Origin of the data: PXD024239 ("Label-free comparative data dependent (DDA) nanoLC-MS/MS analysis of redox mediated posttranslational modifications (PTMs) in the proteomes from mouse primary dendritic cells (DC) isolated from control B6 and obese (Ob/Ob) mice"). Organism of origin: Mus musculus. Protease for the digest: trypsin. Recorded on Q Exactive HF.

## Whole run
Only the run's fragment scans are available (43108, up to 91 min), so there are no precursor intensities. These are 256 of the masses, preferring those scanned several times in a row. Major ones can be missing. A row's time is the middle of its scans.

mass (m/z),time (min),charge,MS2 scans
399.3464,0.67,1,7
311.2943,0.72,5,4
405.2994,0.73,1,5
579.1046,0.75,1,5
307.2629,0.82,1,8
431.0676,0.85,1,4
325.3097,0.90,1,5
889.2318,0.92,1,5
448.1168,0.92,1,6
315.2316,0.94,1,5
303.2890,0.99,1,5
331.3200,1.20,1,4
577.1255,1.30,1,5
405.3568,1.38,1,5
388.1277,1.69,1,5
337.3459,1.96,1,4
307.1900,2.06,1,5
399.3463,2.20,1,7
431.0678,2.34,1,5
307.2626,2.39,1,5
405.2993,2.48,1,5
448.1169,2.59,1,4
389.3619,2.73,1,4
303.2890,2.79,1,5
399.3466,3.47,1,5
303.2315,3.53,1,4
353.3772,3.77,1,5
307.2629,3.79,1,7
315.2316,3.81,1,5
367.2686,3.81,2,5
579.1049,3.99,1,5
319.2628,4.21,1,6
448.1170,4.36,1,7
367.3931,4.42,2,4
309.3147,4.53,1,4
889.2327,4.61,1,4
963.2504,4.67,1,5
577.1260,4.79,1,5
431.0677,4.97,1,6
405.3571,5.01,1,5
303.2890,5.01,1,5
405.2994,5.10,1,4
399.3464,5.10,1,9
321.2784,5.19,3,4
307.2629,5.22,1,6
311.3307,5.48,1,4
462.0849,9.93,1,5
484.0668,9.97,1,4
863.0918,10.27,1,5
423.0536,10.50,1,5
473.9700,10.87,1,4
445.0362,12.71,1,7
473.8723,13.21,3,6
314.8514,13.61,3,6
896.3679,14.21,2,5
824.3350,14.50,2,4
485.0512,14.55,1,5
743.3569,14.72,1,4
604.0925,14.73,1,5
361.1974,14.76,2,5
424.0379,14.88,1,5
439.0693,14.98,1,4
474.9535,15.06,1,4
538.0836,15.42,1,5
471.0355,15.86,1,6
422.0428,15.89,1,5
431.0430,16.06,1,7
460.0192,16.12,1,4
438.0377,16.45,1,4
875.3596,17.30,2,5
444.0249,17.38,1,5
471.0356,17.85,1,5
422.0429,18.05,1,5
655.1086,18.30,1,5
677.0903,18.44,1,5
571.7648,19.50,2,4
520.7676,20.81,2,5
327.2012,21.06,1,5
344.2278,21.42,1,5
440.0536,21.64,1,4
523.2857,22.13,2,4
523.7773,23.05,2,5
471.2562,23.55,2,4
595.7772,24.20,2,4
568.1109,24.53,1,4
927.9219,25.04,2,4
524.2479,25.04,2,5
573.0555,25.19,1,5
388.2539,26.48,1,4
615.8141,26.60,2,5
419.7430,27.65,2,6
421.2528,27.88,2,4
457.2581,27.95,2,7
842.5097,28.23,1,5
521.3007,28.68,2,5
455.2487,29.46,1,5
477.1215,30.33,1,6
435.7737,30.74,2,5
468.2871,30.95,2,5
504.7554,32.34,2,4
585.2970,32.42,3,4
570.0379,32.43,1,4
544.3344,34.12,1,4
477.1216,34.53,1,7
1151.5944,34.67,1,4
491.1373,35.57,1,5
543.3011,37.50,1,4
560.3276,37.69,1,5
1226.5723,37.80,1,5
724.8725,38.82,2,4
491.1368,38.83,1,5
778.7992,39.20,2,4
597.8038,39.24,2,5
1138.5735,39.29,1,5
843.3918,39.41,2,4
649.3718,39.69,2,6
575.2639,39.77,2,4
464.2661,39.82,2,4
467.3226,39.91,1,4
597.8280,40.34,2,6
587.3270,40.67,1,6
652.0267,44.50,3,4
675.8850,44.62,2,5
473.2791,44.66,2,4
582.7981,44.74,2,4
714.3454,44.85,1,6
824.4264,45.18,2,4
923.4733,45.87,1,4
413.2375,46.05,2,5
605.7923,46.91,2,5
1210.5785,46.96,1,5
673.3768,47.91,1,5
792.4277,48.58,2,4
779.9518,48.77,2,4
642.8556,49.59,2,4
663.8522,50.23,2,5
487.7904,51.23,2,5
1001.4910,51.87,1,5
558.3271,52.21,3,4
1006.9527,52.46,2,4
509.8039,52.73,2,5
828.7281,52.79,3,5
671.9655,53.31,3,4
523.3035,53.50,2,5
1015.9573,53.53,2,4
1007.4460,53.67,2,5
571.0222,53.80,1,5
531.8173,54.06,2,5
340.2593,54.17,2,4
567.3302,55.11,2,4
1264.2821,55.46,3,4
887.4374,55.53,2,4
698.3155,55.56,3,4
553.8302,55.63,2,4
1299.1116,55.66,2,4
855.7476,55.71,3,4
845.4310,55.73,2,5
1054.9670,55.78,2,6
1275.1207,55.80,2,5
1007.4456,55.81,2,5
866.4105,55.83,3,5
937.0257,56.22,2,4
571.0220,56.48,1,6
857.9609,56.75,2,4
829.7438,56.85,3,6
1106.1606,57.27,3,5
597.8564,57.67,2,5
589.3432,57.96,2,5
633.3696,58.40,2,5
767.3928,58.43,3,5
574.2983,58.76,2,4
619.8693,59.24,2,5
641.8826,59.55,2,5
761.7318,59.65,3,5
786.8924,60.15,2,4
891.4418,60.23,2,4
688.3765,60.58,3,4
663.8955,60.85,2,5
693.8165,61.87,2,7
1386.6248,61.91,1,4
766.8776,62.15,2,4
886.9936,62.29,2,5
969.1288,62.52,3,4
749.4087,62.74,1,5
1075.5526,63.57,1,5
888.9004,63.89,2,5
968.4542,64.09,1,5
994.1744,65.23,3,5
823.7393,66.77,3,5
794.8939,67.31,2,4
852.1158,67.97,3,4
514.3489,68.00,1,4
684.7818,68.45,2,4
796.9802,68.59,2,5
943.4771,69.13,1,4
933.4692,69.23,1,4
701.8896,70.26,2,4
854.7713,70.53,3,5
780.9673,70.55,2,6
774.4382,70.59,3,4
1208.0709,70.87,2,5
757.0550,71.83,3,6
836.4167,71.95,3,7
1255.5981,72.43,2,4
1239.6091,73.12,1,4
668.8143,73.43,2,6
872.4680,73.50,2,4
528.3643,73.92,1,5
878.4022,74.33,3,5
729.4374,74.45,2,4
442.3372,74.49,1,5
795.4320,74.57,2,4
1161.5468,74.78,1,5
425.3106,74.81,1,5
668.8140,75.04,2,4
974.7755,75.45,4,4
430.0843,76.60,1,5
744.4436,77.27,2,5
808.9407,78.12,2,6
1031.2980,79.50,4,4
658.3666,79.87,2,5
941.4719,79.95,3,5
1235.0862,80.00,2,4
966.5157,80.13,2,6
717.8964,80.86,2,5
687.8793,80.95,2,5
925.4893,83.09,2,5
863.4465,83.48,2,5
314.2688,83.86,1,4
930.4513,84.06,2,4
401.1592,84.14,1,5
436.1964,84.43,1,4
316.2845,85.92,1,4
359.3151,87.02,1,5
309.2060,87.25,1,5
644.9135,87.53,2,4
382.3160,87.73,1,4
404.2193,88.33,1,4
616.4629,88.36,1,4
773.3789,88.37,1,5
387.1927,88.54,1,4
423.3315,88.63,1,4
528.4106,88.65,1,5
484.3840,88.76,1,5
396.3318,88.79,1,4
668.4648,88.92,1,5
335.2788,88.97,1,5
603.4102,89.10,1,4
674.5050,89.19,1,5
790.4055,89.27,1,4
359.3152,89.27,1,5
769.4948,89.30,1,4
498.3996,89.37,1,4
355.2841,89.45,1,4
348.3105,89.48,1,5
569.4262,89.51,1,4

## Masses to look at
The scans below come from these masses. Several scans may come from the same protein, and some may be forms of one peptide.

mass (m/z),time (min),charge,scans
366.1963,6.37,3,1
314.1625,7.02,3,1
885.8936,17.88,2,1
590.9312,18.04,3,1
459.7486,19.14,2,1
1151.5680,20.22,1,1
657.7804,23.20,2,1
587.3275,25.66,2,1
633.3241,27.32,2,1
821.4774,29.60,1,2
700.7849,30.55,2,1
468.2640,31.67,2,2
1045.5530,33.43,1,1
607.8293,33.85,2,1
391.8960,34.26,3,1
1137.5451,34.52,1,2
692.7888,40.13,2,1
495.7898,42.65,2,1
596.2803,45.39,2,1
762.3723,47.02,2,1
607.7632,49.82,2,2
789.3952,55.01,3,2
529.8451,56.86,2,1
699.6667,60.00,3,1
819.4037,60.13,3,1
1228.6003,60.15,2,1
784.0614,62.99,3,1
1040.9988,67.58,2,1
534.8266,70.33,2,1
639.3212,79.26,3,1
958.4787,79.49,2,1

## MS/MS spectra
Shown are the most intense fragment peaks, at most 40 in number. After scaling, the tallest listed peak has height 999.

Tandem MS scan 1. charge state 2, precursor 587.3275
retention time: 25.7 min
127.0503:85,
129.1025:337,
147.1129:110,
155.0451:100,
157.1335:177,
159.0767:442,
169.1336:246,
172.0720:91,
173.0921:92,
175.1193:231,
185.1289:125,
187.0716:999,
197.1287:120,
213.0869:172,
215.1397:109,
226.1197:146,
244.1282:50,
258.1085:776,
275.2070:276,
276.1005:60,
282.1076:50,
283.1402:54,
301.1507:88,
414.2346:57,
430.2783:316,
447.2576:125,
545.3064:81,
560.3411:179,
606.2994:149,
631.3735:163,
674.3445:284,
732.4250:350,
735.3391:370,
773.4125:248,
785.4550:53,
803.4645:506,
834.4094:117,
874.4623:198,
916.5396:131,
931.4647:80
Shortlist:
  DAALATALGDKK (prob. 0.99)
Protein: Lamin-B1 (Lmnb1, P14733)
Assignments: b2 187.0716 | b3 258.1085 | y8 803.4645 | a2 159.0767 | y7 732.4250 | y1-H2O 129.1025 | y2 275.2070 | y5 560.3411 | int(AL-CO) 157.1335 | y6 631.3735 | y9 916.5396 | y4 447.2576 | int(AL) 185.1289 | y1 147.1129 | int(AT) 173.0921 | int(GDK) 301.1507 | int(LGDK) 414.2346 | y8-H2O 785.4550 | int(DK) 244.1282

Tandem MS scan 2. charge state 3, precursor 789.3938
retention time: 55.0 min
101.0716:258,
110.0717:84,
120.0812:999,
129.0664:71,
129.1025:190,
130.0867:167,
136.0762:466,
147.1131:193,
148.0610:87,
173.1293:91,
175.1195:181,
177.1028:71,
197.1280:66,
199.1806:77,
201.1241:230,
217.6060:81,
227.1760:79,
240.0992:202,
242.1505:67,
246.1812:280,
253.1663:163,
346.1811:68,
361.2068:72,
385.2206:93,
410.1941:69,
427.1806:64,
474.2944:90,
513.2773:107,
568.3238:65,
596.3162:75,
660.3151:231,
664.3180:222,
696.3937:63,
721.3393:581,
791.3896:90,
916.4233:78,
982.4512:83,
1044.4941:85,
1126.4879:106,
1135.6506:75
Shortlist:
  IRDQM[+15.9949]QQQLSDYEQLLDVK (prob. 0.99)
Protein: Lamin-B1 (Lmnb1, P14733)
Assignments: imm. Y 136.0762 | y2 246.1812 | imm. Q 101.0716 | b5 660.3151 | y1 147.1131 | y1-H2O 129.1025 | y1-NH3 130.0867 | b2-NH3 253.1663 | b4 513.2773 | b3 385.2206 | y4 474.2944 | b8 1044.4941 | b7 916.4233 | b5-CH4SO 596.3162 | y3 361.2068

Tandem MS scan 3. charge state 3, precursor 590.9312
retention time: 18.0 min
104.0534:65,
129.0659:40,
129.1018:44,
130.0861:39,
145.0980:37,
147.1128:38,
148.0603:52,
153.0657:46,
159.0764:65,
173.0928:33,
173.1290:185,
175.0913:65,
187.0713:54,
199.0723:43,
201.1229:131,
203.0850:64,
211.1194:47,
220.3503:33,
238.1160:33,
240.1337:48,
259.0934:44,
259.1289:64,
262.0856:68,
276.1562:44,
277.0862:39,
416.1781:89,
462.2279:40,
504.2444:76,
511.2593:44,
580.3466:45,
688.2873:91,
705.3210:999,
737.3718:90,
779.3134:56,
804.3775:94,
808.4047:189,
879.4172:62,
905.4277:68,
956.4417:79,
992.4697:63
Shortlist:
  LSSEM[+15.9949]NTSTVNSAREE (prob. 0.90)
Protein: Lamin-B1 (Lmnb1, P14733)
Assignments: y6 705.3210 | a2 173.1290 | b2 201.1229 | y7 804.3775 | y6-NH3 688.2873 | y3-NH3 416.1781 | y4 504.2444 | int(M[+15.9949]N) 262.0856 | y8 905.4277 | int(SA) 159.0764 | imm. M 104.0534 | y9 992.4697 | b7 779.3134 | y1 148.0603 | y2-H2O 259.0934 | int(EM[+15.9949]) 277.0862

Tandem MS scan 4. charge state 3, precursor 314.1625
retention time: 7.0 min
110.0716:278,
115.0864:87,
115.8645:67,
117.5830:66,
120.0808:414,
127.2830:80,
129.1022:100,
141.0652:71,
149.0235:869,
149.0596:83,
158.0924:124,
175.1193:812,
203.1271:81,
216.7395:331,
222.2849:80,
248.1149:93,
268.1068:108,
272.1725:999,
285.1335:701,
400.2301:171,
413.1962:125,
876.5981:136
Shortlist:
  FHQQGAPR (prob. 0.99)
Protein: Lamin-B1 (Lmnb1, P14733)
Assignments: y2 272.1725 | y1 175.1193 | b2 285.1335 | imm. F 120.0808 | imm. H 110.0716 | y4 400.2301 | b3 413.1962 | y1-NH3 158.0924

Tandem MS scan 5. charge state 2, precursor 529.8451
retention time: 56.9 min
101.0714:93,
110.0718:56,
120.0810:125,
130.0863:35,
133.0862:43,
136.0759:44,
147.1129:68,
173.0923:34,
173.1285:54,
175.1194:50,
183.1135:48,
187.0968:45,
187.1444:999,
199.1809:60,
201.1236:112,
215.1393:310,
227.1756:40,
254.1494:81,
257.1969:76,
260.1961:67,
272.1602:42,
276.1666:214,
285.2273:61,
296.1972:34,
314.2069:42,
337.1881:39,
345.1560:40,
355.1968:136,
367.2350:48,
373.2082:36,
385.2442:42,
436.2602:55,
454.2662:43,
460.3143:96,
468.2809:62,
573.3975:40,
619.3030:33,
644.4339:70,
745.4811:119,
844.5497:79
Shortlist:
  TLVTAISLIK (prob. 0.99)
Protein: Cleavage and polyadenylation specificity factor subunit 6 (Cpsf6, Q6NVF9)
Assignments: a2 187.1444 | b2 215.1393 | y7 745.4811 | int(VT) 201.1236 | y4 460.3143 | int(VTA-H2O) 254.1494 | y8 844.5497 | y6 644.4339 | y1 147.1129 | y2 260.1961 | b5-H2O 468.2809 | int(LI-CO) 199.1809 | int(VT-CO) 173.1285 | int(VT-H2O) 183.1135 | int(VTA) 272.1602 | int(LVTA) 385.2442 | b3 314.2069 | int(LI) 227.1756 | y5 573.3975 | int(TAIS) 373.2082 | y1-NH3 130.0863 | int(TA) 173.0923 | b3-H2O 296.1972

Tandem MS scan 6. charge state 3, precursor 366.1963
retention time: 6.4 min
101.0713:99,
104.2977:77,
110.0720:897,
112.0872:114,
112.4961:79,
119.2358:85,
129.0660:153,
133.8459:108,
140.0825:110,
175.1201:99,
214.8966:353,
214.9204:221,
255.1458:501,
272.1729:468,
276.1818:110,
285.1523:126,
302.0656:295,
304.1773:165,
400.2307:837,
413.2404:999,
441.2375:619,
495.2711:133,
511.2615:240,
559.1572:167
Compared with scan 4, this peptide measures about 156.10 Da heavier. The peaks in common include that scan's y1, y2 and y4. Shifted by that mass: scan 4's b2 to 441.2375 (b3 here).
Shortlist:
  RFHQQGAPR (prob. 0.99)
Protein: Lamin-B1 (Lmnb1, P14733)
Assignments: a3 413.2404 | imm. H 110.0720 | y4 400.2307 | b3 441.2375 | y2-NH3 255.1458 | y2 272.1729 | y5-NH3 511.2615 | b2 304.1773 | int(GA) 129.0660 | b4^2 285.1523 | imm. R-NH3 112.0872 | a2 276.1818 | imm. Q 101.0713 | y1 175.1201

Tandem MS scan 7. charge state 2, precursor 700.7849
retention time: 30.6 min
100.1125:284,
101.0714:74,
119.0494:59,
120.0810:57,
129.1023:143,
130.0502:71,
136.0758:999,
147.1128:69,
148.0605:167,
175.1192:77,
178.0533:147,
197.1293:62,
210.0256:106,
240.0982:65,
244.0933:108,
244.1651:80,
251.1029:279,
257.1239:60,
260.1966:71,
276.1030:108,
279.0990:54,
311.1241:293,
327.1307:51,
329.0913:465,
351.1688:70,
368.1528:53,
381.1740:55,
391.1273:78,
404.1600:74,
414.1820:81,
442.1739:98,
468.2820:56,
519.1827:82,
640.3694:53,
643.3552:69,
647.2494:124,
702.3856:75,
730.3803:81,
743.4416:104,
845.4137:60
Shortlist:
  DQM[+15.9949]QQQLSDYE (prob. 0.99)
Protein: Lamin-B1 (Lmnb1, P14733)
Assignments: imm. Y 136.0758 | y2 311.1241 | y1 148.0605 | b5 647.2494 | b2 244.0933 | b4 519.1827 | b3 391.1273 | int(QM[+15.9949]Q) 404.1600 | imm. Q 101.0714 | y1-H2O 130.0502 | b3-CH4SO 327.1307

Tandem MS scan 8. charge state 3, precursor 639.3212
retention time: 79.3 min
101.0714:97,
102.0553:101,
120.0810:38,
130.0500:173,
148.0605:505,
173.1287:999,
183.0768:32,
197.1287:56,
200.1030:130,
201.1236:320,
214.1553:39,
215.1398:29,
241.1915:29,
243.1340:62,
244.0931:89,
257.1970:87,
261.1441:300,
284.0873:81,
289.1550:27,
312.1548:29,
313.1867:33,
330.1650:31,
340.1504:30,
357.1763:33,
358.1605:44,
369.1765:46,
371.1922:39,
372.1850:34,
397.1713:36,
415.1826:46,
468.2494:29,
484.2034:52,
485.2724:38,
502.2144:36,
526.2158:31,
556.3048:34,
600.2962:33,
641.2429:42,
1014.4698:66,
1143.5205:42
Shortlist:
  SLEGDLEDLKDQIAQLE (prob. 0.90)
Protein: Lamin-B1 (Lmnb1, P14733)
Assignments: a2 173.1287 | y1 148.0605 | b2 201.1236 | y2 261.1441 | y1-H2O 130.0500 | int(AQ) 200.1030 | imm. E 102.0553 | imm. Q 101.0714 | int(DQ) 244.0931 | y2-H2O 243.1340 | b5-H2O 484.2034 | b4-H2O 369.1765 | int(LEGD) 415.1826 | int(DLE) 358.1605 | y3-H2O 371.1922 | int(LKDQ) 485.2724 | b5 502.2144 | int(KDQ) 372.1850 | int(QIA) 313.1867 | int(DQI) 357.1763 | b3 330.1650 | int(DLE-H2O) 340.1504 | b3-H2O 312.1548

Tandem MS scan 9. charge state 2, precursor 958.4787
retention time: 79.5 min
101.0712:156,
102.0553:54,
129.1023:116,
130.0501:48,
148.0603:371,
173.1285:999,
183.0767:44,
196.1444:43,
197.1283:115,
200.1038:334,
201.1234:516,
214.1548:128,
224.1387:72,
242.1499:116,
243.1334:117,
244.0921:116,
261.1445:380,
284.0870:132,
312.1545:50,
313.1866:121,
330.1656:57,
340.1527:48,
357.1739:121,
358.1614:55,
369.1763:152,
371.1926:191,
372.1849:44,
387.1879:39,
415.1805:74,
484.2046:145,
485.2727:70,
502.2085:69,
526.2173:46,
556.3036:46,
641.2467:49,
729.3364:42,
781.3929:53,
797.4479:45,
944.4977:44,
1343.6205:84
The same neutral mass as scan 8, in a different charge state and at about the same time. The peaks in common include that scan's b2, b3, b5, y1 and y2.
Shortlist:
  SLEGDLEDLKDQIAQLE (prob. 0.99)
Protein: Lamin-B1 (Lmnb1, P14733)
Assignments: a2 173.1285 | b2 201.1234 | y2 261.1445 | y1 148.0603 | int(AQ) 200.1038 | y3-H2O 371.1926 | imm. Q 101.0712 | b4-H2O 369.1763 | b5-H2O 484.2046 | int(QI-CO) 214.1548 | int(QIA) 313.1866 | int(DQI) 357.1739 | y2-H2O 243.1334 | int(DQ) 244.0921 | int(QI) 242.1499 | b12 1343.6205 | int(LEGD) 415.1805 | int(LKDQ) 485.2727 | b5 502.2085 | b3 330.1656 | int(DLE) 358.1614 | imm. E 102.0553 | b3-H2O 312.1545 | int(DLE-H2O) 340.1527 | y1-H2O 130.0501 | y5-NH3 556.3036 | int(KDQ) 372.1849 | y8 944.4977 | b4 387.1879

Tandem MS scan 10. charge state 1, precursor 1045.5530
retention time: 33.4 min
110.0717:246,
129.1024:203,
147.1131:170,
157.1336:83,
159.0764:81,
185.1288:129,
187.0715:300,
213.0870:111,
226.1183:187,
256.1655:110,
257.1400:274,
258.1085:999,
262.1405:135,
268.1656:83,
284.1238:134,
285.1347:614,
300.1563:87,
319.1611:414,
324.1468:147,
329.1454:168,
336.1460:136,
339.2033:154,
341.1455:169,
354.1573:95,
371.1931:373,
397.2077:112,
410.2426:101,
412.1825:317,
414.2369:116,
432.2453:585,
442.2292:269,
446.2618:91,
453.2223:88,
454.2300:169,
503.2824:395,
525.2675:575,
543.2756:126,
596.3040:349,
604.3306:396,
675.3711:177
Relative to scan 1, the neutral mass is about 128.09 Da lighter. Recurring here: scan 1's b2, b3 and y1. Shifted by that mass: that scan's y4 to 319.1611 (y3 here), y5 to 432.2453 (y4 here), y6 to 503.2824 (y5 here), y7 to 604.3306 (y6 here), y8 to 675.3711 (y7 here).
Shortlist:
  DAALATALGDK (prob. 0.99)
Protein: Lamin-B1 (Lmnb1, P14733)
Assignments: b3 258.1085 | y4 432.2453 | b6-H2O 525.2675 | y3 319.1611 | y6 604.3306 | y5 503.2824 | b4 371.1931 | b7-H2O 596.3040 | b2 187.0715 | b5 442.2292 | y1-H2O 129.1024 | y7 675.3711 | y1 147.1131 | y2 262.1405 | int(AL) 185.1288 | b6 543.2756 | y4-H2O 414.2369 | int(AAL) 256.1655 | int(AL-CO) 157.1336 | a2 159.0764

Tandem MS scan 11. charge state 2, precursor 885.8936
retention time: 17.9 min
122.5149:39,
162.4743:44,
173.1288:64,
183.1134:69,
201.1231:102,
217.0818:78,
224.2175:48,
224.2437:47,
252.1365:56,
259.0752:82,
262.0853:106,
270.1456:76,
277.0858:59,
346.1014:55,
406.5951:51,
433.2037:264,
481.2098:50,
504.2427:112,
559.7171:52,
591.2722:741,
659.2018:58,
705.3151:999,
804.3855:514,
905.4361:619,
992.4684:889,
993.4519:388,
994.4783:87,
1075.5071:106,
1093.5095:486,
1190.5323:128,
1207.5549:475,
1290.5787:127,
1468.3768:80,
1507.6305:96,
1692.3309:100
The same neutral mass as scan 3, at another charge and at about the same time. The peaks in common include that scan's b2, y4, y6, y7, y8 and y9.
Shortlist:
  LSSEM[+15.9949]NTSTVNSAREE (prob. 0.99)
Protein: Lamin-B1 (Lmnb1, P14733)
Assignments: y6 705.3151 | y9 992.4684 | y5 591.2722 | y8 905.4361 | y7 804.3855 | y10 1093.5095 | y11 1207.5549 | y3 433.2037 | y11-NH3 1190.5323 | y4 504.2427 | int(M[+15.9949]N) 262.0853 | y10-H2O 1075.5071 | b2 201.1231 | int(EM[+15.9949]-H2O) 259.0752 | int(SE) 217.0818 | b3-H2O 270.1456 | b2-H2O 183.1134 | a2 173.1288 | int(EM[+15.9949]) 277.0858

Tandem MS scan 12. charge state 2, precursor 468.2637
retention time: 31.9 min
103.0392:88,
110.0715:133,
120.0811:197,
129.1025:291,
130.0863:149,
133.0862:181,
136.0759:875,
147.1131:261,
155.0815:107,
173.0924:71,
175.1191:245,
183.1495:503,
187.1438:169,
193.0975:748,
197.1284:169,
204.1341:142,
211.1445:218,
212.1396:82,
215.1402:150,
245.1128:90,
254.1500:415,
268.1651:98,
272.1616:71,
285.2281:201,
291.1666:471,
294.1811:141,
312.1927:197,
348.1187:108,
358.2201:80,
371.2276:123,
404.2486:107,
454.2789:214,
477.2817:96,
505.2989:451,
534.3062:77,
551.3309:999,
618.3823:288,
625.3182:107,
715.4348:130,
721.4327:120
Shortlist:
  GYPLTISGK (prob. 0.99)
Protein: Medium-chain acyl-CoA ligase ACSF2, mitochondrial (Acsf2, Q8VCW8)
Assignments: imm. Y 136.0759 | a2 193.0975 | y3 291.1666 | y5 505.2989 | y1-H2O 129.1025 | y6 618.3823 | y1 147.1131 | int(PLT) 312.1927 | y1-NH3 130.0863 | y2 204.1341 | int(PLT-H2O) 294.1811 | y7 715.4348 | y4 404.2486 | y7^2 358.2201

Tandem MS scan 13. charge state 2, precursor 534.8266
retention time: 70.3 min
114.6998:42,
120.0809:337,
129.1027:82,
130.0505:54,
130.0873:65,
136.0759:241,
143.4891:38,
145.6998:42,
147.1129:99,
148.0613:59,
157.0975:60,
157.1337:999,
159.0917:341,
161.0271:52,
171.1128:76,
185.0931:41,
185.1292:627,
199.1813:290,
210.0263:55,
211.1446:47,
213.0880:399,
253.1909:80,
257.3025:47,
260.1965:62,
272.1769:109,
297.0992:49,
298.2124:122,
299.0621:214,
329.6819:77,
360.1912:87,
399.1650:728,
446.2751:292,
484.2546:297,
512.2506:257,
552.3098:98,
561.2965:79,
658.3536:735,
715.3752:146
Shortlist:
  ALLLPDWLK (prob. 0.99)
Protein: Integrator complex subunit 1 (Ints1, Q6P4S8)
Assignments: a2 157.1337 | y5 658.3536 | int(PDW) 399.1650 | b2 185.1292 | int(PD) 213.0880 | imm. W 159.0917 | y3 446.2751 | int(LPDW) 512.2506 | b3 298.2124 | y1 147.1129 | y1-H2O 129.1027 | y4 561.2965 | y5^2 329.6819 | y1-NH3 130.0873 | y2 260.1965 | int(LP) 211.1446 | int(PD-CO) 185.0931

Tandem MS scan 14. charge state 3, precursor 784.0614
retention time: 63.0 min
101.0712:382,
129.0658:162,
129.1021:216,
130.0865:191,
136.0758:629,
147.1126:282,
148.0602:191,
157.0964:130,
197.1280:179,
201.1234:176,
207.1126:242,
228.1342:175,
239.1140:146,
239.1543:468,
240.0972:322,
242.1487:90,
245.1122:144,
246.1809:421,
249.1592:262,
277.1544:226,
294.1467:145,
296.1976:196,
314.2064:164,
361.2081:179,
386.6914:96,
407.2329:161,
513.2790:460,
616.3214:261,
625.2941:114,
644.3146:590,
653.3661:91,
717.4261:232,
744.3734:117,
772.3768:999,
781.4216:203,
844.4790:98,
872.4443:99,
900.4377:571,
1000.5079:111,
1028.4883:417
Relative to scan 2, this peptide measures about 16.00 Da lighter. Shared peaks include scan 2's b4, y1, y2 and y3. Moved by the same mass: scan 2's b5 to 644.3146, b7 to 900.4377, b8 to 1028.4883.
Shortlist:
  IRDQMQQQLSDYEQLLDVK (prob. 0.99)
Protein: Lamin-B1 (Lmnb1, P14733)
Assignments: b6 772.3768 | imm. Y 136.0758 | b5 644.3146 | b7 900.4377 | b4 513.2790 | y2 246.1809 | b8 1028.4883 | imm. Q 101.0712 | y1 147.1126 | a5 616.3214 | y1-H2O 129.1021 | y1-NH3 130.0865 | y3 361.2081 | int(LS) 201.1234 | a7 872.4443 | y7 844.4790 | b6^2 386.6914 | int(QL) 242.1487

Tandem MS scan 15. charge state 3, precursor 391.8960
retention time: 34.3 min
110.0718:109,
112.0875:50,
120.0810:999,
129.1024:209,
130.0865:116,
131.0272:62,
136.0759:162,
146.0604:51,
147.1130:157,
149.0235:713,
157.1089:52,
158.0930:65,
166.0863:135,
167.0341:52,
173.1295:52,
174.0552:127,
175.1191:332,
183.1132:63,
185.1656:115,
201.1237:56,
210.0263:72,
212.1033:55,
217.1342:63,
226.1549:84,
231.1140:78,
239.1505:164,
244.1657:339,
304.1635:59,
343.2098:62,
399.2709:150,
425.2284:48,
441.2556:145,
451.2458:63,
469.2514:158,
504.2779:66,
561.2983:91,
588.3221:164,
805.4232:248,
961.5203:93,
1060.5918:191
Shortlist:
  LVRPFGSLER (prob. 0.99)
Protein: Ribonucleoprotein PTB-binding 1 (Raver1, Q9CW46)
Assignments: imm. F 120.0810 | y1 175.1191 | y7 805.4232 | y9 1060.5918 | a2 185.1656 | y8 961.5203 | y5 561.2983 | y4 504.2779 | y1-NH3 158.0930 | y2 304.1635 | y1-H2O 157.1089 | imm. R-NH3 112.0875

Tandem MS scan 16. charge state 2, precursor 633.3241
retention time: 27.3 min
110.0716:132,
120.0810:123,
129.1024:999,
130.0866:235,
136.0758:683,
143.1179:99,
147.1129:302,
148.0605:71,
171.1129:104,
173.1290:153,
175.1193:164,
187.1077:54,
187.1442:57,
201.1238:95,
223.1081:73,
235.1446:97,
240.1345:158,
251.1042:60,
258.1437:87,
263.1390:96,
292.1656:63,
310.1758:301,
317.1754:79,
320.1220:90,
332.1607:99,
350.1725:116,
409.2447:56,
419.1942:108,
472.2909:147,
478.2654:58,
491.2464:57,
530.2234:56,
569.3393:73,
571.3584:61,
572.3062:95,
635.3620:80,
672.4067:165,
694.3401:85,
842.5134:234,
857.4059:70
Shortlist:
  KESYSVYVYK (prob. 0.99)
Protein: Histone H2B type 1-C/E/G (H2bc4, Q6ZWY9) (or a close relative)
Assignments: y1-H2O 129.1024 | imm. Y 136.0758 | y1 147.1129 | y2 310.1758 | y1-NH3 130.0866 | b2-H2O 240.1345 | int(YSV) 350.1725 | int(YSV-H2O) 332.1607 | y4 572.3062 | b2 258.1437 | b6 694.3401 | b7 857.4059 | y2-H2O 292.1656 | y3 409.2447

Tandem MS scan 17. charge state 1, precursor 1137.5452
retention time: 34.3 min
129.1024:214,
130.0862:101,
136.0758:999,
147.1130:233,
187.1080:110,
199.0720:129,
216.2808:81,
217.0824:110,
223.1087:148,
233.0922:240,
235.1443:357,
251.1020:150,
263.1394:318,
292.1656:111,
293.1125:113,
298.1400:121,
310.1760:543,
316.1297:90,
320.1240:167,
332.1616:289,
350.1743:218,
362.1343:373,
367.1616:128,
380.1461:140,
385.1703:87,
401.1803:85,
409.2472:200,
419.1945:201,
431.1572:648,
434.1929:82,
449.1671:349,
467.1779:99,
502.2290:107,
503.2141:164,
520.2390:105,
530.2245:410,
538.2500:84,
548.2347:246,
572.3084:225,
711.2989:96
Compared with scan 16, the neutral mass is about 128.10 Da lighter. The peaks in common include scan 16's y1, y2, y3 and y4.
Shortlist:
  ESYSVYVYK (prob. 0.99)
Protein: Histone H2B type 1-C/E/G (H2bc4, Q6ZWY9) (or a close relative)
Assignments: imm. Y 136.0758 | y2 310.1760 | b4-H2O 449.1671 | int(YSV-H2O) 332.1616 | b5-H2O 548.2347 | y1 147.1130 | y4 572.3084 | int(YSV) 350.1743 | y1-H2O 129.1024 | y3 409.2472 | b3 380.1461 | y2-H2O 292.1656 | b2 217.0824 | b4 467.1779 | b6-H2O 711.2989

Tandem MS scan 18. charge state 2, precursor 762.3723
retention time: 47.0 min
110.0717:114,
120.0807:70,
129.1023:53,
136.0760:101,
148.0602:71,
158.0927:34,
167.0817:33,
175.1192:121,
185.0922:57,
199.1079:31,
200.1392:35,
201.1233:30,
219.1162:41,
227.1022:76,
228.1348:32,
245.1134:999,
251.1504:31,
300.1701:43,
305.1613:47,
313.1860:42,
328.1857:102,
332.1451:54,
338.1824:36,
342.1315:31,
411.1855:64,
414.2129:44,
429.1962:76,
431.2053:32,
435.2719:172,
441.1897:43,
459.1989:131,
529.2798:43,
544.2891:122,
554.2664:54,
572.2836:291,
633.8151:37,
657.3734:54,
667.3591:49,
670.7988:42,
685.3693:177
Shortlist:
  SFSHLLPSPEPSPE (prob. 0.99)
Protein: Ribonucleoprotein PTB-binding 1 (Raver1, Q9CW46)
Assignments: y2 245.1134 | b5 572.2836 | b6 685.3693 | b4 459.1989 | a5 544.2891 | imm. H 110.0717 | y4 429.1962 | y2-H2O 227.1022 | y1 148.0602 | imm. F 120.0807 | y4-H2O 411.1855 | int(PS) 185.0922 | y3 332.1451 | a6 657.3734 | b6-H2O 667.3591 | b4-H2O 441.1897 | int(SHL) 338.1824 | int(PS-H2O) 167.0817 | a4 431.2053 | int(HL) 251.1504

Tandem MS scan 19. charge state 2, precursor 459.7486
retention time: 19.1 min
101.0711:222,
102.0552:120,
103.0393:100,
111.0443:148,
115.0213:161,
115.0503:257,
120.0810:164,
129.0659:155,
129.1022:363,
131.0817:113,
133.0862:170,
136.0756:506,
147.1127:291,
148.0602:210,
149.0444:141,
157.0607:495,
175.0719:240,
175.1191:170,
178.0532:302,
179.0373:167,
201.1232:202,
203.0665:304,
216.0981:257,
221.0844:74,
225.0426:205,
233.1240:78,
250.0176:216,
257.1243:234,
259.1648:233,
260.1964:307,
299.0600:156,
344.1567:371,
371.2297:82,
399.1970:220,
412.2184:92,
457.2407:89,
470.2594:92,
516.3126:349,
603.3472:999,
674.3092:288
Shortlist:
  SDLSGAQIK (prob. 0.99)
Protein: Lamin-B1 (Lmnb1, P14733)
Assignments: y6 603.3472 | int(SGAQ) 344.1567 | y1-H2O 129.1022 | y5 516.3126 | y2 260.1964 | b2 203.0665 | y1 147.1127 | int(SGA) 216.0981 | a2 175.0719 | int(GAQ) 257.1243 | imm. Q 101.0711 | y3-NH3 371.2297

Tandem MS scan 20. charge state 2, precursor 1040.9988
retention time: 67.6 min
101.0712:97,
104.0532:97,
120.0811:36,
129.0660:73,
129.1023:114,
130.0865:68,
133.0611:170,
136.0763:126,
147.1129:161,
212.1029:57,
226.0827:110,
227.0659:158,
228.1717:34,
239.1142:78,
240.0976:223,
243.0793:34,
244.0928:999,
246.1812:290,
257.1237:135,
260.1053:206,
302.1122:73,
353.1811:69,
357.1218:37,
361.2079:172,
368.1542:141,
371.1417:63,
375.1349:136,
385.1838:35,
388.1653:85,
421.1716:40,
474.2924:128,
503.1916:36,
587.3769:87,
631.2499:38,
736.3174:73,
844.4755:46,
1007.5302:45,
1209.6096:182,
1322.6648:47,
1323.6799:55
Against scan 14, this peptide measures about 269.18 Da lighter. Recurring here: that scan's y1, y2, y3 and y7. Shifted by that mass: that scan's b4 to 244.0928 (b2 here), b5 to 375.1349 (b3 here), b6 to 503.1916 (b4 here), b7 to 631.2499 (b5 here).
Shortlist:
  DQMQQQLSDYEQLLDVK (prob. 0.99)
Protein: Lamin-B1 (Lmnb1, P14733)
Assignments: b2 244.0928 | y2 246.1812 | int(QM) 260.1053 | y10 1209.6096 | y3 361.2079 | y1 147.1129 | b2-NH3 227.0659 | b3 375.1349 | int(QQ) 257.1237 | y4 474.2924 | imm. Y 136.0763 | y1-H2O 129.1023 | b2-H2O 226.0827 | imm. M 104.0532 | imm. Q 101.0712 | y5 587.3769 | int(QMQ) 388.1653 | y1-NH3 130.0865 | y7 844.4755 | int(YEQ) 421.1716 | b5 631.2499 | b3-H2O 357.1218 | b4 503.1916 | int(QQQ) 385.1838 | y2-H2O 228.1717

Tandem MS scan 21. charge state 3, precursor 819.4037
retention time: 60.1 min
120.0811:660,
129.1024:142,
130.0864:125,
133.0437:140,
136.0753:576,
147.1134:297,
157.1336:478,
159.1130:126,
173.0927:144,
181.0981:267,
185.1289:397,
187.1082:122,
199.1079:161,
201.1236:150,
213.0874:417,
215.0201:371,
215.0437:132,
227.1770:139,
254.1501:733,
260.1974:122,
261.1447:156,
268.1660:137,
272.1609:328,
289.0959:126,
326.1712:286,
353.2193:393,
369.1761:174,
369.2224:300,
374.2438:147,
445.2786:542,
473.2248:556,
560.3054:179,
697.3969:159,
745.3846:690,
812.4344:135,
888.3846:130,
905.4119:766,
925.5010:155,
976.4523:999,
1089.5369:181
Shortlist:
  ALSVVYTPTFC[+57.0215]QLAC[+57.0215]GQDGQLK (prob. 0.90)
Protein: Ribonucleoprotein PTB-binding 1 (Raver1, Q9CW46)
Assignments: y9 976.4523 | y8 905.4119 | b3-H2O 254.1501 | y7 745.3846 | imm. F 120.0811 | imm. Y 136.0753 | y4 445.2786 | a2 157.1336 | b2 185.1289 | b4-H2O 353.2193 | b3 272.1609 | y1 147.1134 | int(TP-H2O) 181.0981 | y10 1089.5369 | y5 560.3054 | int(TP) 199.1079 | int(LS) 201.1236 | y1-H2O 129.1024 | imm. C(cam) 133.0437 | y8-NH3 888.3846 | int(C[+57.0215]Q) 289.0959 | int(SV-CO) 159.1130 | y1-NH3 130.0864 | y2 260.1974 | int(SV) 187.1082

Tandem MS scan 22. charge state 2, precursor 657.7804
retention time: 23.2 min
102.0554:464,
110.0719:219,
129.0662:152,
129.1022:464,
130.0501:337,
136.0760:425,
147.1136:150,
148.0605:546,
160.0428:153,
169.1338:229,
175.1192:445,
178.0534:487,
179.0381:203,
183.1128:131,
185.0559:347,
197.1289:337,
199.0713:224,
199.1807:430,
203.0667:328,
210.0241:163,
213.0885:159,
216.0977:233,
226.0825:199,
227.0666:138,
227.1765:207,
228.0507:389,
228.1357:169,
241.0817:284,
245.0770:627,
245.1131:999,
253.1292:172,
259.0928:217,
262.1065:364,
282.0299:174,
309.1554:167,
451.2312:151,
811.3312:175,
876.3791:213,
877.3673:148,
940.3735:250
Shortlist:
  KNM[+15.9949]YEEEINE (prob. 0.85)
Protein: Lamin-B1 (Lmnb1, P14733)
Assignments: y2-NH3 245.0770 | y1 148.0605 | imm. E 102.0554 | imm. Y 136.0760 | y2 262.1065 | y1-H2O 130.0501 | b7 940.3735 | b7-CH4SO 876.3791 | b6 811.3312

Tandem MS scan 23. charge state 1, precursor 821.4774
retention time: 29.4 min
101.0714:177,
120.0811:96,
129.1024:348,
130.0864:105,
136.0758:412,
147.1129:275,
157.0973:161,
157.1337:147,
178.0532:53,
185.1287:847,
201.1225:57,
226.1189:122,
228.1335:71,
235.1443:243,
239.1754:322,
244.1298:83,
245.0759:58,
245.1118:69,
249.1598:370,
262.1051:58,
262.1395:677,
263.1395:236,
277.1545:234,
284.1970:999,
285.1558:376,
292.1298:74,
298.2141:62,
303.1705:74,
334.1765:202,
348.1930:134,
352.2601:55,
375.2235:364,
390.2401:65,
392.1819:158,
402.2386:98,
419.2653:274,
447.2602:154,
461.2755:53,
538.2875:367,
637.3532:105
Shortlist:
  LAVYIDK (prob. 0.99)
Protein: Lamin-B1 (Lmnb1, P14733)
Assignments: b3 284.1970 | b2 185.1287 | y2 262.1395 | imm. Y 136.0758 | int(YI-CO) 249.1598 | y4 538.2875 | y3 375.2235 | y1-H2O 129.1024 | y1 147.1129 | a4 419.2653 | int(VY-CO) 235.1443 | int(VY) 263.1395 | int(YI) 277.1545 | int(AVY) 334.1765 | int(YID) 392.1819 | b4 447.2602 | a2 157.1337 | y5 637.3532 | y2-H2O 244.1298

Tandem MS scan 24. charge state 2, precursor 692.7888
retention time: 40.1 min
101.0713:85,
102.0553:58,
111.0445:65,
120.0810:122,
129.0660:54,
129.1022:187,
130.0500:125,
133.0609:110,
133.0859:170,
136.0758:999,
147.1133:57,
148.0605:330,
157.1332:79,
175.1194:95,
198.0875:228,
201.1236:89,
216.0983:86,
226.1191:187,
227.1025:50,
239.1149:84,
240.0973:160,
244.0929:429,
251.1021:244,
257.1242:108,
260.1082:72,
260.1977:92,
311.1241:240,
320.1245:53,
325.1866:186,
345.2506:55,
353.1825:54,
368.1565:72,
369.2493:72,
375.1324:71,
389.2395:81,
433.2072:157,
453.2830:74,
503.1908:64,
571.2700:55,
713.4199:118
Compared with scan 7, this peptide measures about 15.99 Da lighter. The peaks in common include scan 7's b2, y1 and y2. Shifted by that mass: that scan's b3 to 375.1324, b4 to 503.1908.
Shortlist:
  DQMQQQLSDYE (prob. 0.99)
Protein: Lamin-B1 (Lmnb1, P14733)
Assignments: imm. Y 136.0758 | b2 244.0929 | y1 148.0605 | y2 311.1241 | y1-H2O 130.0500 | int(QQ) 257.1242 | int(LS) 201.1236 | a2 216.0983 | imm. Q 101.0713 | int(QM) 260.1082 | b3 375.1324 | b4 503.1908 | imm. E 102.0553

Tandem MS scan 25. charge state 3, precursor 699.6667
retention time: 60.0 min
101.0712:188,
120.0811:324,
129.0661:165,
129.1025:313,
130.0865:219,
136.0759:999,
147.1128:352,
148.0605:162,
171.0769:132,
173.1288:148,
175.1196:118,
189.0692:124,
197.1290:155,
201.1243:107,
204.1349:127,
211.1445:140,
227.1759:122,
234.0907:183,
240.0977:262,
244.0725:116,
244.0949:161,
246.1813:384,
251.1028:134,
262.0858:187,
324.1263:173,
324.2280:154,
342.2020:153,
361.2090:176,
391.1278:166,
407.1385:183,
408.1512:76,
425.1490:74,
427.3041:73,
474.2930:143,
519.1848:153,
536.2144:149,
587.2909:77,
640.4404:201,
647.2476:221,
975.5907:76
Relative to scan 20, this peptide measures about 16.00 Da heavier. Shared peaks include that scan's b2, y1, y2, y3 and y4. Moved by the same mass: that scan's b3 to 391.1278, b4 to 519.1848, b5 to 647.2476.
Shortlist:
  DQM[+15.9949]QQQLSDYEQLLDVK (prob. 0.99)
Protein: Lamin-B1 (Lmnb1, P14733)
Assignments: imm. Y 136.0759 | y2 246.1813 | y1 147.1128 | y1-H2O 129.1025 | b5 647.2476 | y1-NH3 130.0865 | imm. Q 101.0712 | y3 361.2090 | b3 391.1278 | b2 244.0949 | b4 519.1848 | int(LLD) 342.2020 | y4 474.2930

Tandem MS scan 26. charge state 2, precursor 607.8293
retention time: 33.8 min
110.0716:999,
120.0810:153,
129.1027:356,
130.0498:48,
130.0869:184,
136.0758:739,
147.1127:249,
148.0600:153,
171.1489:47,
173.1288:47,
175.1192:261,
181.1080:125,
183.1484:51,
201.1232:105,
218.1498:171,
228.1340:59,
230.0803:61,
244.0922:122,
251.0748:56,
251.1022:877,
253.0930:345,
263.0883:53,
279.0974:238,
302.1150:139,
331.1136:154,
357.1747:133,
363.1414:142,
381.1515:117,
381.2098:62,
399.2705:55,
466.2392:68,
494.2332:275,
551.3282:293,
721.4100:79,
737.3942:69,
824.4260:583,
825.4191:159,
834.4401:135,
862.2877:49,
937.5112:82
Shortlist:
  HDQLLLNYAK (prob. 0.99)
Protein: Lamin-B1 (Lmnb1, P14733)
Assignments: imm. H 110.0716 | imm. Y 136.0758 | y1-H2O 129.1027 | b2 253.0930 | b4 494.2332 | y1 147.1127 | y1-NH3 130.0869 | y2 218.1498 | b3-H2O 363.1414 | b7 834.4401 | int(DQL) 357.1747 | int(DQ) 244.0922 | b3 381.1515 | y2-NH3 201.1232 | y6 721.4100 | a4 466.2392 | y3 381.2098 | int(LN) 228.1340

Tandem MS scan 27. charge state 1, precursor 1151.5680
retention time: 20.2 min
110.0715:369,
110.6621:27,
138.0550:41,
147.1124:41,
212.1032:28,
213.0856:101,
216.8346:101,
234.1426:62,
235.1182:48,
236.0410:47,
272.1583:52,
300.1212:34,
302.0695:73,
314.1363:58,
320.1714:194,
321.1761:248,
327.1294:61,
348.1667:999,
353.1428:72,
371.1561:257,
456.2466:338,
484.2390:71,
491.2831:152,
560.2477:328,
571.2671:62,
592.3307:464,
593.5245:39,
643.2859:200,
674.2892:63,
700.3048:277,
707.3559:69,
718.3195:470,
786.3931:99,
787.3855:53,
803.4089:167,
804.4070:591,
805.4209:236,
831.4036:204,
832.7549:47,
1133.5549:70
Shortlist:
  [-17.0265]-QVHPDTGISSK (prob. 0.99)
Protein: Histone H2B type 1-C/E/G (H2bc4, Q6ZWY9) (or a close relative)
Assignments: b3 348.1667 | y8 804.4070 | b7 718.3195 | y6 592.3307 | imm. H 110.0715 | b5 560.2477 | b7-H2O 700.3048 | int(PDTG) 371.1561 | y3 321.1761 | b8 831.4036 | b6-H2O 643.2859 | a3 320.1714 | a8 803.4089 | y5 491.2831 | int(PD) 213.0856 | y8-H2O 786.3931 | int(PDTGI) 484.2390 | p-H2O 1133.5549 | y7 707.3559 | y2 234.1426 | int(PDT) 314.1363 | y8-NH3 787.3855 | int(TGI) 272.1583 | int(HP) 235.1182 | y1 147.1124

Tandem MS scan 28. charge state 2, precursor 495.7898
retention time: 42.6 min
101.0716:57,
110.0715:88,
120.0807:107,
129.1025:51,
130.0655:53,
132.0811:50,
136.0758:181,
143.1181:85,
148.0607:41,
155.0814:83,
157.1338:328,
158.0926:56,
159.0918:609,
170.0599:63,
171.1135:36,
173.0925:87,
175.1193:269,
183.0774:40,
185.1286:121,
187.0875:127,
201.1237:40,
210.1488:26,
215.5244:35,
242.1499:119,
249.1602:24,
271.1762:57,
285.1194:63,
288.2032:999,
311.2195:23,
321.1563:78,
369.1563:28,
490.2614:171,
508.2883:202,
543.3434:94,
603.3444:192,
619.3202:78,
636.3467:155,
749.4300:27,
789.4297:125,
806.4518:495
Shortlist:
  ALGLQGIYR (prob. 0.99)
Protein: GEM-interacting protein (Gmip, Q6PGG2)
Assignments: y7 806.4518 | a2 157.1338 | y1 175.1193 | y4 508.2883 | imm. Y 136.0758 | y5 636.3467 | y7-NH3 789.4297 | b2 185.1286 | b3 242.1499 | int(LG-CO) 143.1181 | y2-NH3 321.1563 | y5-NH3 619.3202 | imm. Q 101.0716 | y1-NH3 158.0926 | int(LG) 171.1135 | y6 749.4300

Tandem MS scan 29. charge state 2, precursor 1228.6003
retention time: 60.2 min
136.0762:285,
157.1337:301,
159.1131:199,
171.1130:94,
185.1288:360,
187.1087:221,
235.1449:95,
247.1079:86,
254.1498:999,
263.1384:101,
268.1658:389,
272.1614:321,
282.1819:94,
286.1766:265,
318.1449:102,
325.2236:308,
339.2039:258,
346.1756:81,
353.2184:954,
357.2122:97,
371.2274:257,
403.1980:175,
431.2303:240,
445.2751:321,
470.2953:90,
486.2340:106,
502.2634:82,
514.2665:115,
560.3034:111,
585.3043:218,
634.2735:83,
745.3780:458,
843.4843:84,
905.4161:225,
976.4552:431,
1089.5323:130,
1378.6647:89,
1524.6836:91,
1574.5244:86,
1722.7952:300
The same neutral mass as scan 21, in a different charge state and at about the same time. The peaks in common include scan 21's b2, b3, y4, y5, y7, y8, y9 and y10.
Shortlist:
  ALSVVYTPTFC[+57.0215]QLAC[+57.0215]GQDGQLK (prob. 0.99)
Protein: Ribonucleoprotein PTB-binding 1 (Raver1, Q9CW46)
Assignments: b3-H2O 254.1498 | b4-H2O 353.2184 | y7 745.3780 | y9 976.4552 | int(SVV-H2O) 268.1658 | b2 185.1288 | b3 272.1614 | y4 445.2751 | a2 157.1337 | y15 1722.7952 | imm. Y 136.0762 | int(SVV) 286.1766 | b4 371.2274 | y8 905.4161 | int(SV) 187.1087 | int(SV-CO) 159.1131 | y10 1089.5323 | y5 560.3034 | int(VY) 263.1384 | int(VY-CO) 235.1449 | y13 1524.6836 | b5 470.2953 | int(PTF) 346.1756

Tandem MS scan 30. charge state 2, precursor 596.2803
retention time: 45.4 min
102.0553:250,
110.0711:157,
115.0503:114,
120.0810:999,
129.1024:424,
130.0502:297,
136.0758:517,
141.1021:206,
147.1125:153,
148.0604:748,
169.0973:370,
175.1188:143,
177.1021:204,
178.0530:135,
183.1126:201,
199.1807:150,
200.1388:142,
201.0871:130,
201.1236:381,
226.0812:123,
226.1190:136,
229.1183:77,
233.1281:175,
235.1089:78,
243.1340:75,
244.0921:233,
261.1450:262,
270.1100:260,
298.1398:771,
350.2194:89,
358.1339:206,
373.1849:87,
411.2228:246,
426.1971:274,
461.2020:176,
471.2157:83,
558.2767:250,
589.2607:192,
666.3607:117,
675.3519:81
Shortlist:
  GGENIYPAELE (prob. 0.99)
Protein: Medium-chain acyl-CoA ligase ACSF2, mitochondrial (Acsf2, Q8VCW8)
Assignments: int(PAE) 298.1398 | y1 148.0604 | imm. Y 136.0758 | y1-H2O 130.0502 | y2 261.1450 | imm. E 102.0553 | y5 558.2767 | int(PAEL) 411.2228 | b3 244.0921 | b4 358.1339 | int(YPAE) 461.2020 | b3-H2O 226.0812 | b2 115.0503 | b5 471.2157 | y2-H2O 243.1340

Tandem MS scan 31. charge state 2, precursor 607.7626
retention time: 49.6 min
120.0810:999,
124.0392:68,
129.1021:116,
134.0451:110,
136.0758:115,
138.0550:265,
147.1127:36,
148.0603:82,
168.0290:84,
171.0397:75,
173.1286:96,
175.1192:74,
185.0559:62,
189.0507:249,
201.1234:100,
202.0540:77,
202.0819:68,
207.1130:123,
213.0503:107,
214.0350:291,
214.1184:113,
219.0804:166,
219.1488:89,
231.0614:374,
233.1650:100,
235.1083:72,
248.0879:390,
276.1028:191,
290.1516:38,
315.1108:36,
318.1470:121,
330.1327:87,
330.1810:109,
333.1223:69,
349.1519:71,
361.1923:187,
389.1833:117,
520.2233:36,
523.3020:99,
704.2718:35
Shortlist:
  AM[+15.9949]GIMNSFVND (prob. 0.99)
Protein: Histone H2B type 1-C/E/G (H2bc4, Q6ZWY9) (or a close relative)
Assignments: imm. F 120.0810 | y2 248.0879 | y2-NH3 231.0614 | b3 276.1028 | a4 361.1923 | b2 219.0804 | int(SF-CO) 207.1130 | int(M[+15.9949]GI) 318.1470 | b4 389.1833 | int(VN) 214.1184 | y1 134.0451 | y3-NH3 330.1327 | int(SF) 235.1083 | int(NSF) 349.1519 | int(MNS) 333.1223 | int(NS) 202.0819 | b5 520.2233 | int(MNS-H2O) 315.1108 | b7-NH3 704.2718

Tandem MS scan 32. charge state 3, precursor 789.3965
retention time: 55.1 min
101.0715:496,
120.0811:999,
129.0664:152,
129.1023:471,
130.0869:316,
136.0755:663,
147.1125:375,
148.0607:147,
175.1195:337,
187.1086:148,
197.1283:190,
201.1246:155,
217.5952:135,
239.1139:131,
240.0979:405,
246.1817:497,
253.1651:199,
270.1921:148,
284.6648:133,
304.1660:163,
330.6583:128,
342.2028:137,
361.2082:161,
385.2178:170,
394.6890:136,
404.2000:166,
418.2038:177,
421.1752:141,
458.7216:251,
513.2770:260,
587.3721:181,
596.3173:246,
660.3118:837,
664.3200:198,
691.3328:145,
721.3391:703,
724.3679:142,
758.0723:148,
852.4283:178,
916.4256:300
The same precursor as scan 2 and at about the same time. Shared peaks include that scan's b3, b4, b5, b7, y1, y2 and y3.
Shortlist:
  IRDQM[+15.9949]QQQLSDYEQLLDVK (prob. 0.99)
Protein: Lamin-B1 (Lmnb1, P14733)
Assignments: b5 660.3118 | imm. Y 136.0755 | y2 246.1817 | imm. Q 101.0715 | y1-H2O 129.1023 | y1 147.1125 | y1-NH3 130.0869 | b7 916.4256 | b4 513.2770 | b7^2 458.7216 | b5-CH4SO 596.3173 | b2-NH3 253.1651 | y5 587.3721 | b7-CH4SO 852.4283 | b3 385.2178 | y3 361.2082 | int(LS) 201.1246 | b2 270.1921 | b6-CH4SO 724.3679 | int(LLD) 342.2028 | b6^2 394.6890 | b5^2 330.6583

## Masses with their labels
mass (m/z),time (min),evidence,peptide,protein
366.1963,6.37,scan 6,RFHQQGAPR,Lmnb1
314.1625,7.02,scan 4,FHQQGAPR,Lmnb1
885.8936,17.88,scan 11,LSSEM[+15.9949]NTSTVNSAREE,Lmnb1
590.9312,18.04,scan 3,LSSEM[+15.9949]NTSTVNSAREE,Lmnb1
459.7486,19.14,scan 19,SDLSGAQIK,Lmnb1
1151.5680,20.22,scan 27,[-17.0265]-QVHPDTGISSK,H2bc4 (or a close relative)
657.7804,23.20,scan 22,KNM[+15.9949]YEEEINE,Lmnb1
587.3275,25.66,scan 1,DAALATALGDKK,Lmnb1
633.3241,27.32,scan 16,KESYSVYVYK,H2bc4 (or a close relative)
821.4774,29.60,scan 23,LAVYIDK,Lmnb1
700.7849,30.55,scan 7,DQM[+15.9949]QQQLSDYE,Lmnb1
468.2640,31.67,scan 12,GYPLTISGK,Acsf2
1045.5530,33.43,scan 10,DAALATALGDK,Lmnb1
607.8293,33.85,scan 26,HDQLLLNYAK,Lmnb1
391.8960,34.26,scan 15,LVRPFGSLER,Raver1
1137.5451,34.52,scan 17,ESYSVYVYK,H2bc4 (or a close relative)
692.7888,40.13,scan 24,DQMQQQLSDYE,Lmnb1
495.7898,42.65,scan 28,ALGLQGIYR,Gmip
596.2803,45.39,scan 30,GGENIYPAELE,Acsf2
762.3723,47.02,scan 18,SFSHLLPSPEPSPE,Raver1
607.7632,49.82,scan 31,AM[+15.9949]GIMNSFVND,H2bc4 (or a close relative)
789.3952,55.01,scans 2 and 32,IRDQM[+15.9949]QQQLSDYEQLLDVK,Lmnb1
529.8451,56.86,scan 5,TLVTAISLIK,Cpsf6
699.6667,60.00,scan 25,DQM[+15.9949]QQQLSDYEQLLDVK,Lmnb1
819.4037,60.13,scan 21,ALSVVYTPTFC[+57.0215]QLAC[+57.0215]GQDGQLK,Raver1
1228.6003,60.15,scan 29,ALSVVYTPTFC[+57.0215]QLAC[+57.0215]GQDGQLK,Raver1
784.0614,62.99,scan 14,IRDQMQQQLSDYEQLLDVK,Lmnb1
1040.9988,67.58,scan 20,DQMQQQLSDYEQLLDVK,Lmnb1
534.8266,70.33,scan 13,ALLLPDWLK,Ints1
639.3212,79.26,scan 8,SLEGDLEDLKDQIAQLE,Lmnb1
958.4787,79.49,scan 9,SLEGDLEDLKDQIAQLE,Lmnb1

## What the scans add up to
- Scans 1, 2, 3, 4, 6, 7, 8, 9, 10, 11, 14, 19, 20, 22, 23, 24, 25, 26 and 32: 13 peptides of Lamin-B1 (Lmnb1, P14733). These scans cover residues 44-50, 115-124, 127-135, 147-175, 210-219, 278-293, 350-368 and 571-579 of its 588 residues.
- Scans 12 and 30: 2 peptides of Medium-chain acyl-CoA ligase ACSF2, mitochondrial (Acsf2, Q8VCW8). These scans cover residues 516-526 and 591-599 of its 615 residues.
- Scans 15, 18, 21 and 29: 3 peptides of Ribonucleoprotein PTB-binding 1 (Raver1, Q9CW46). These scans cover residues 151-160, 241-262 and 709-722 of its 748 residues.
- Scans 16, 17, 27 and 31: 4 peptides of Histone H2B type 1-C/E/G (H2bc4, Q6ZWY9). These scans cover residues 35-44 and 48-69 of its 126 residues. Each could also come from a close relative.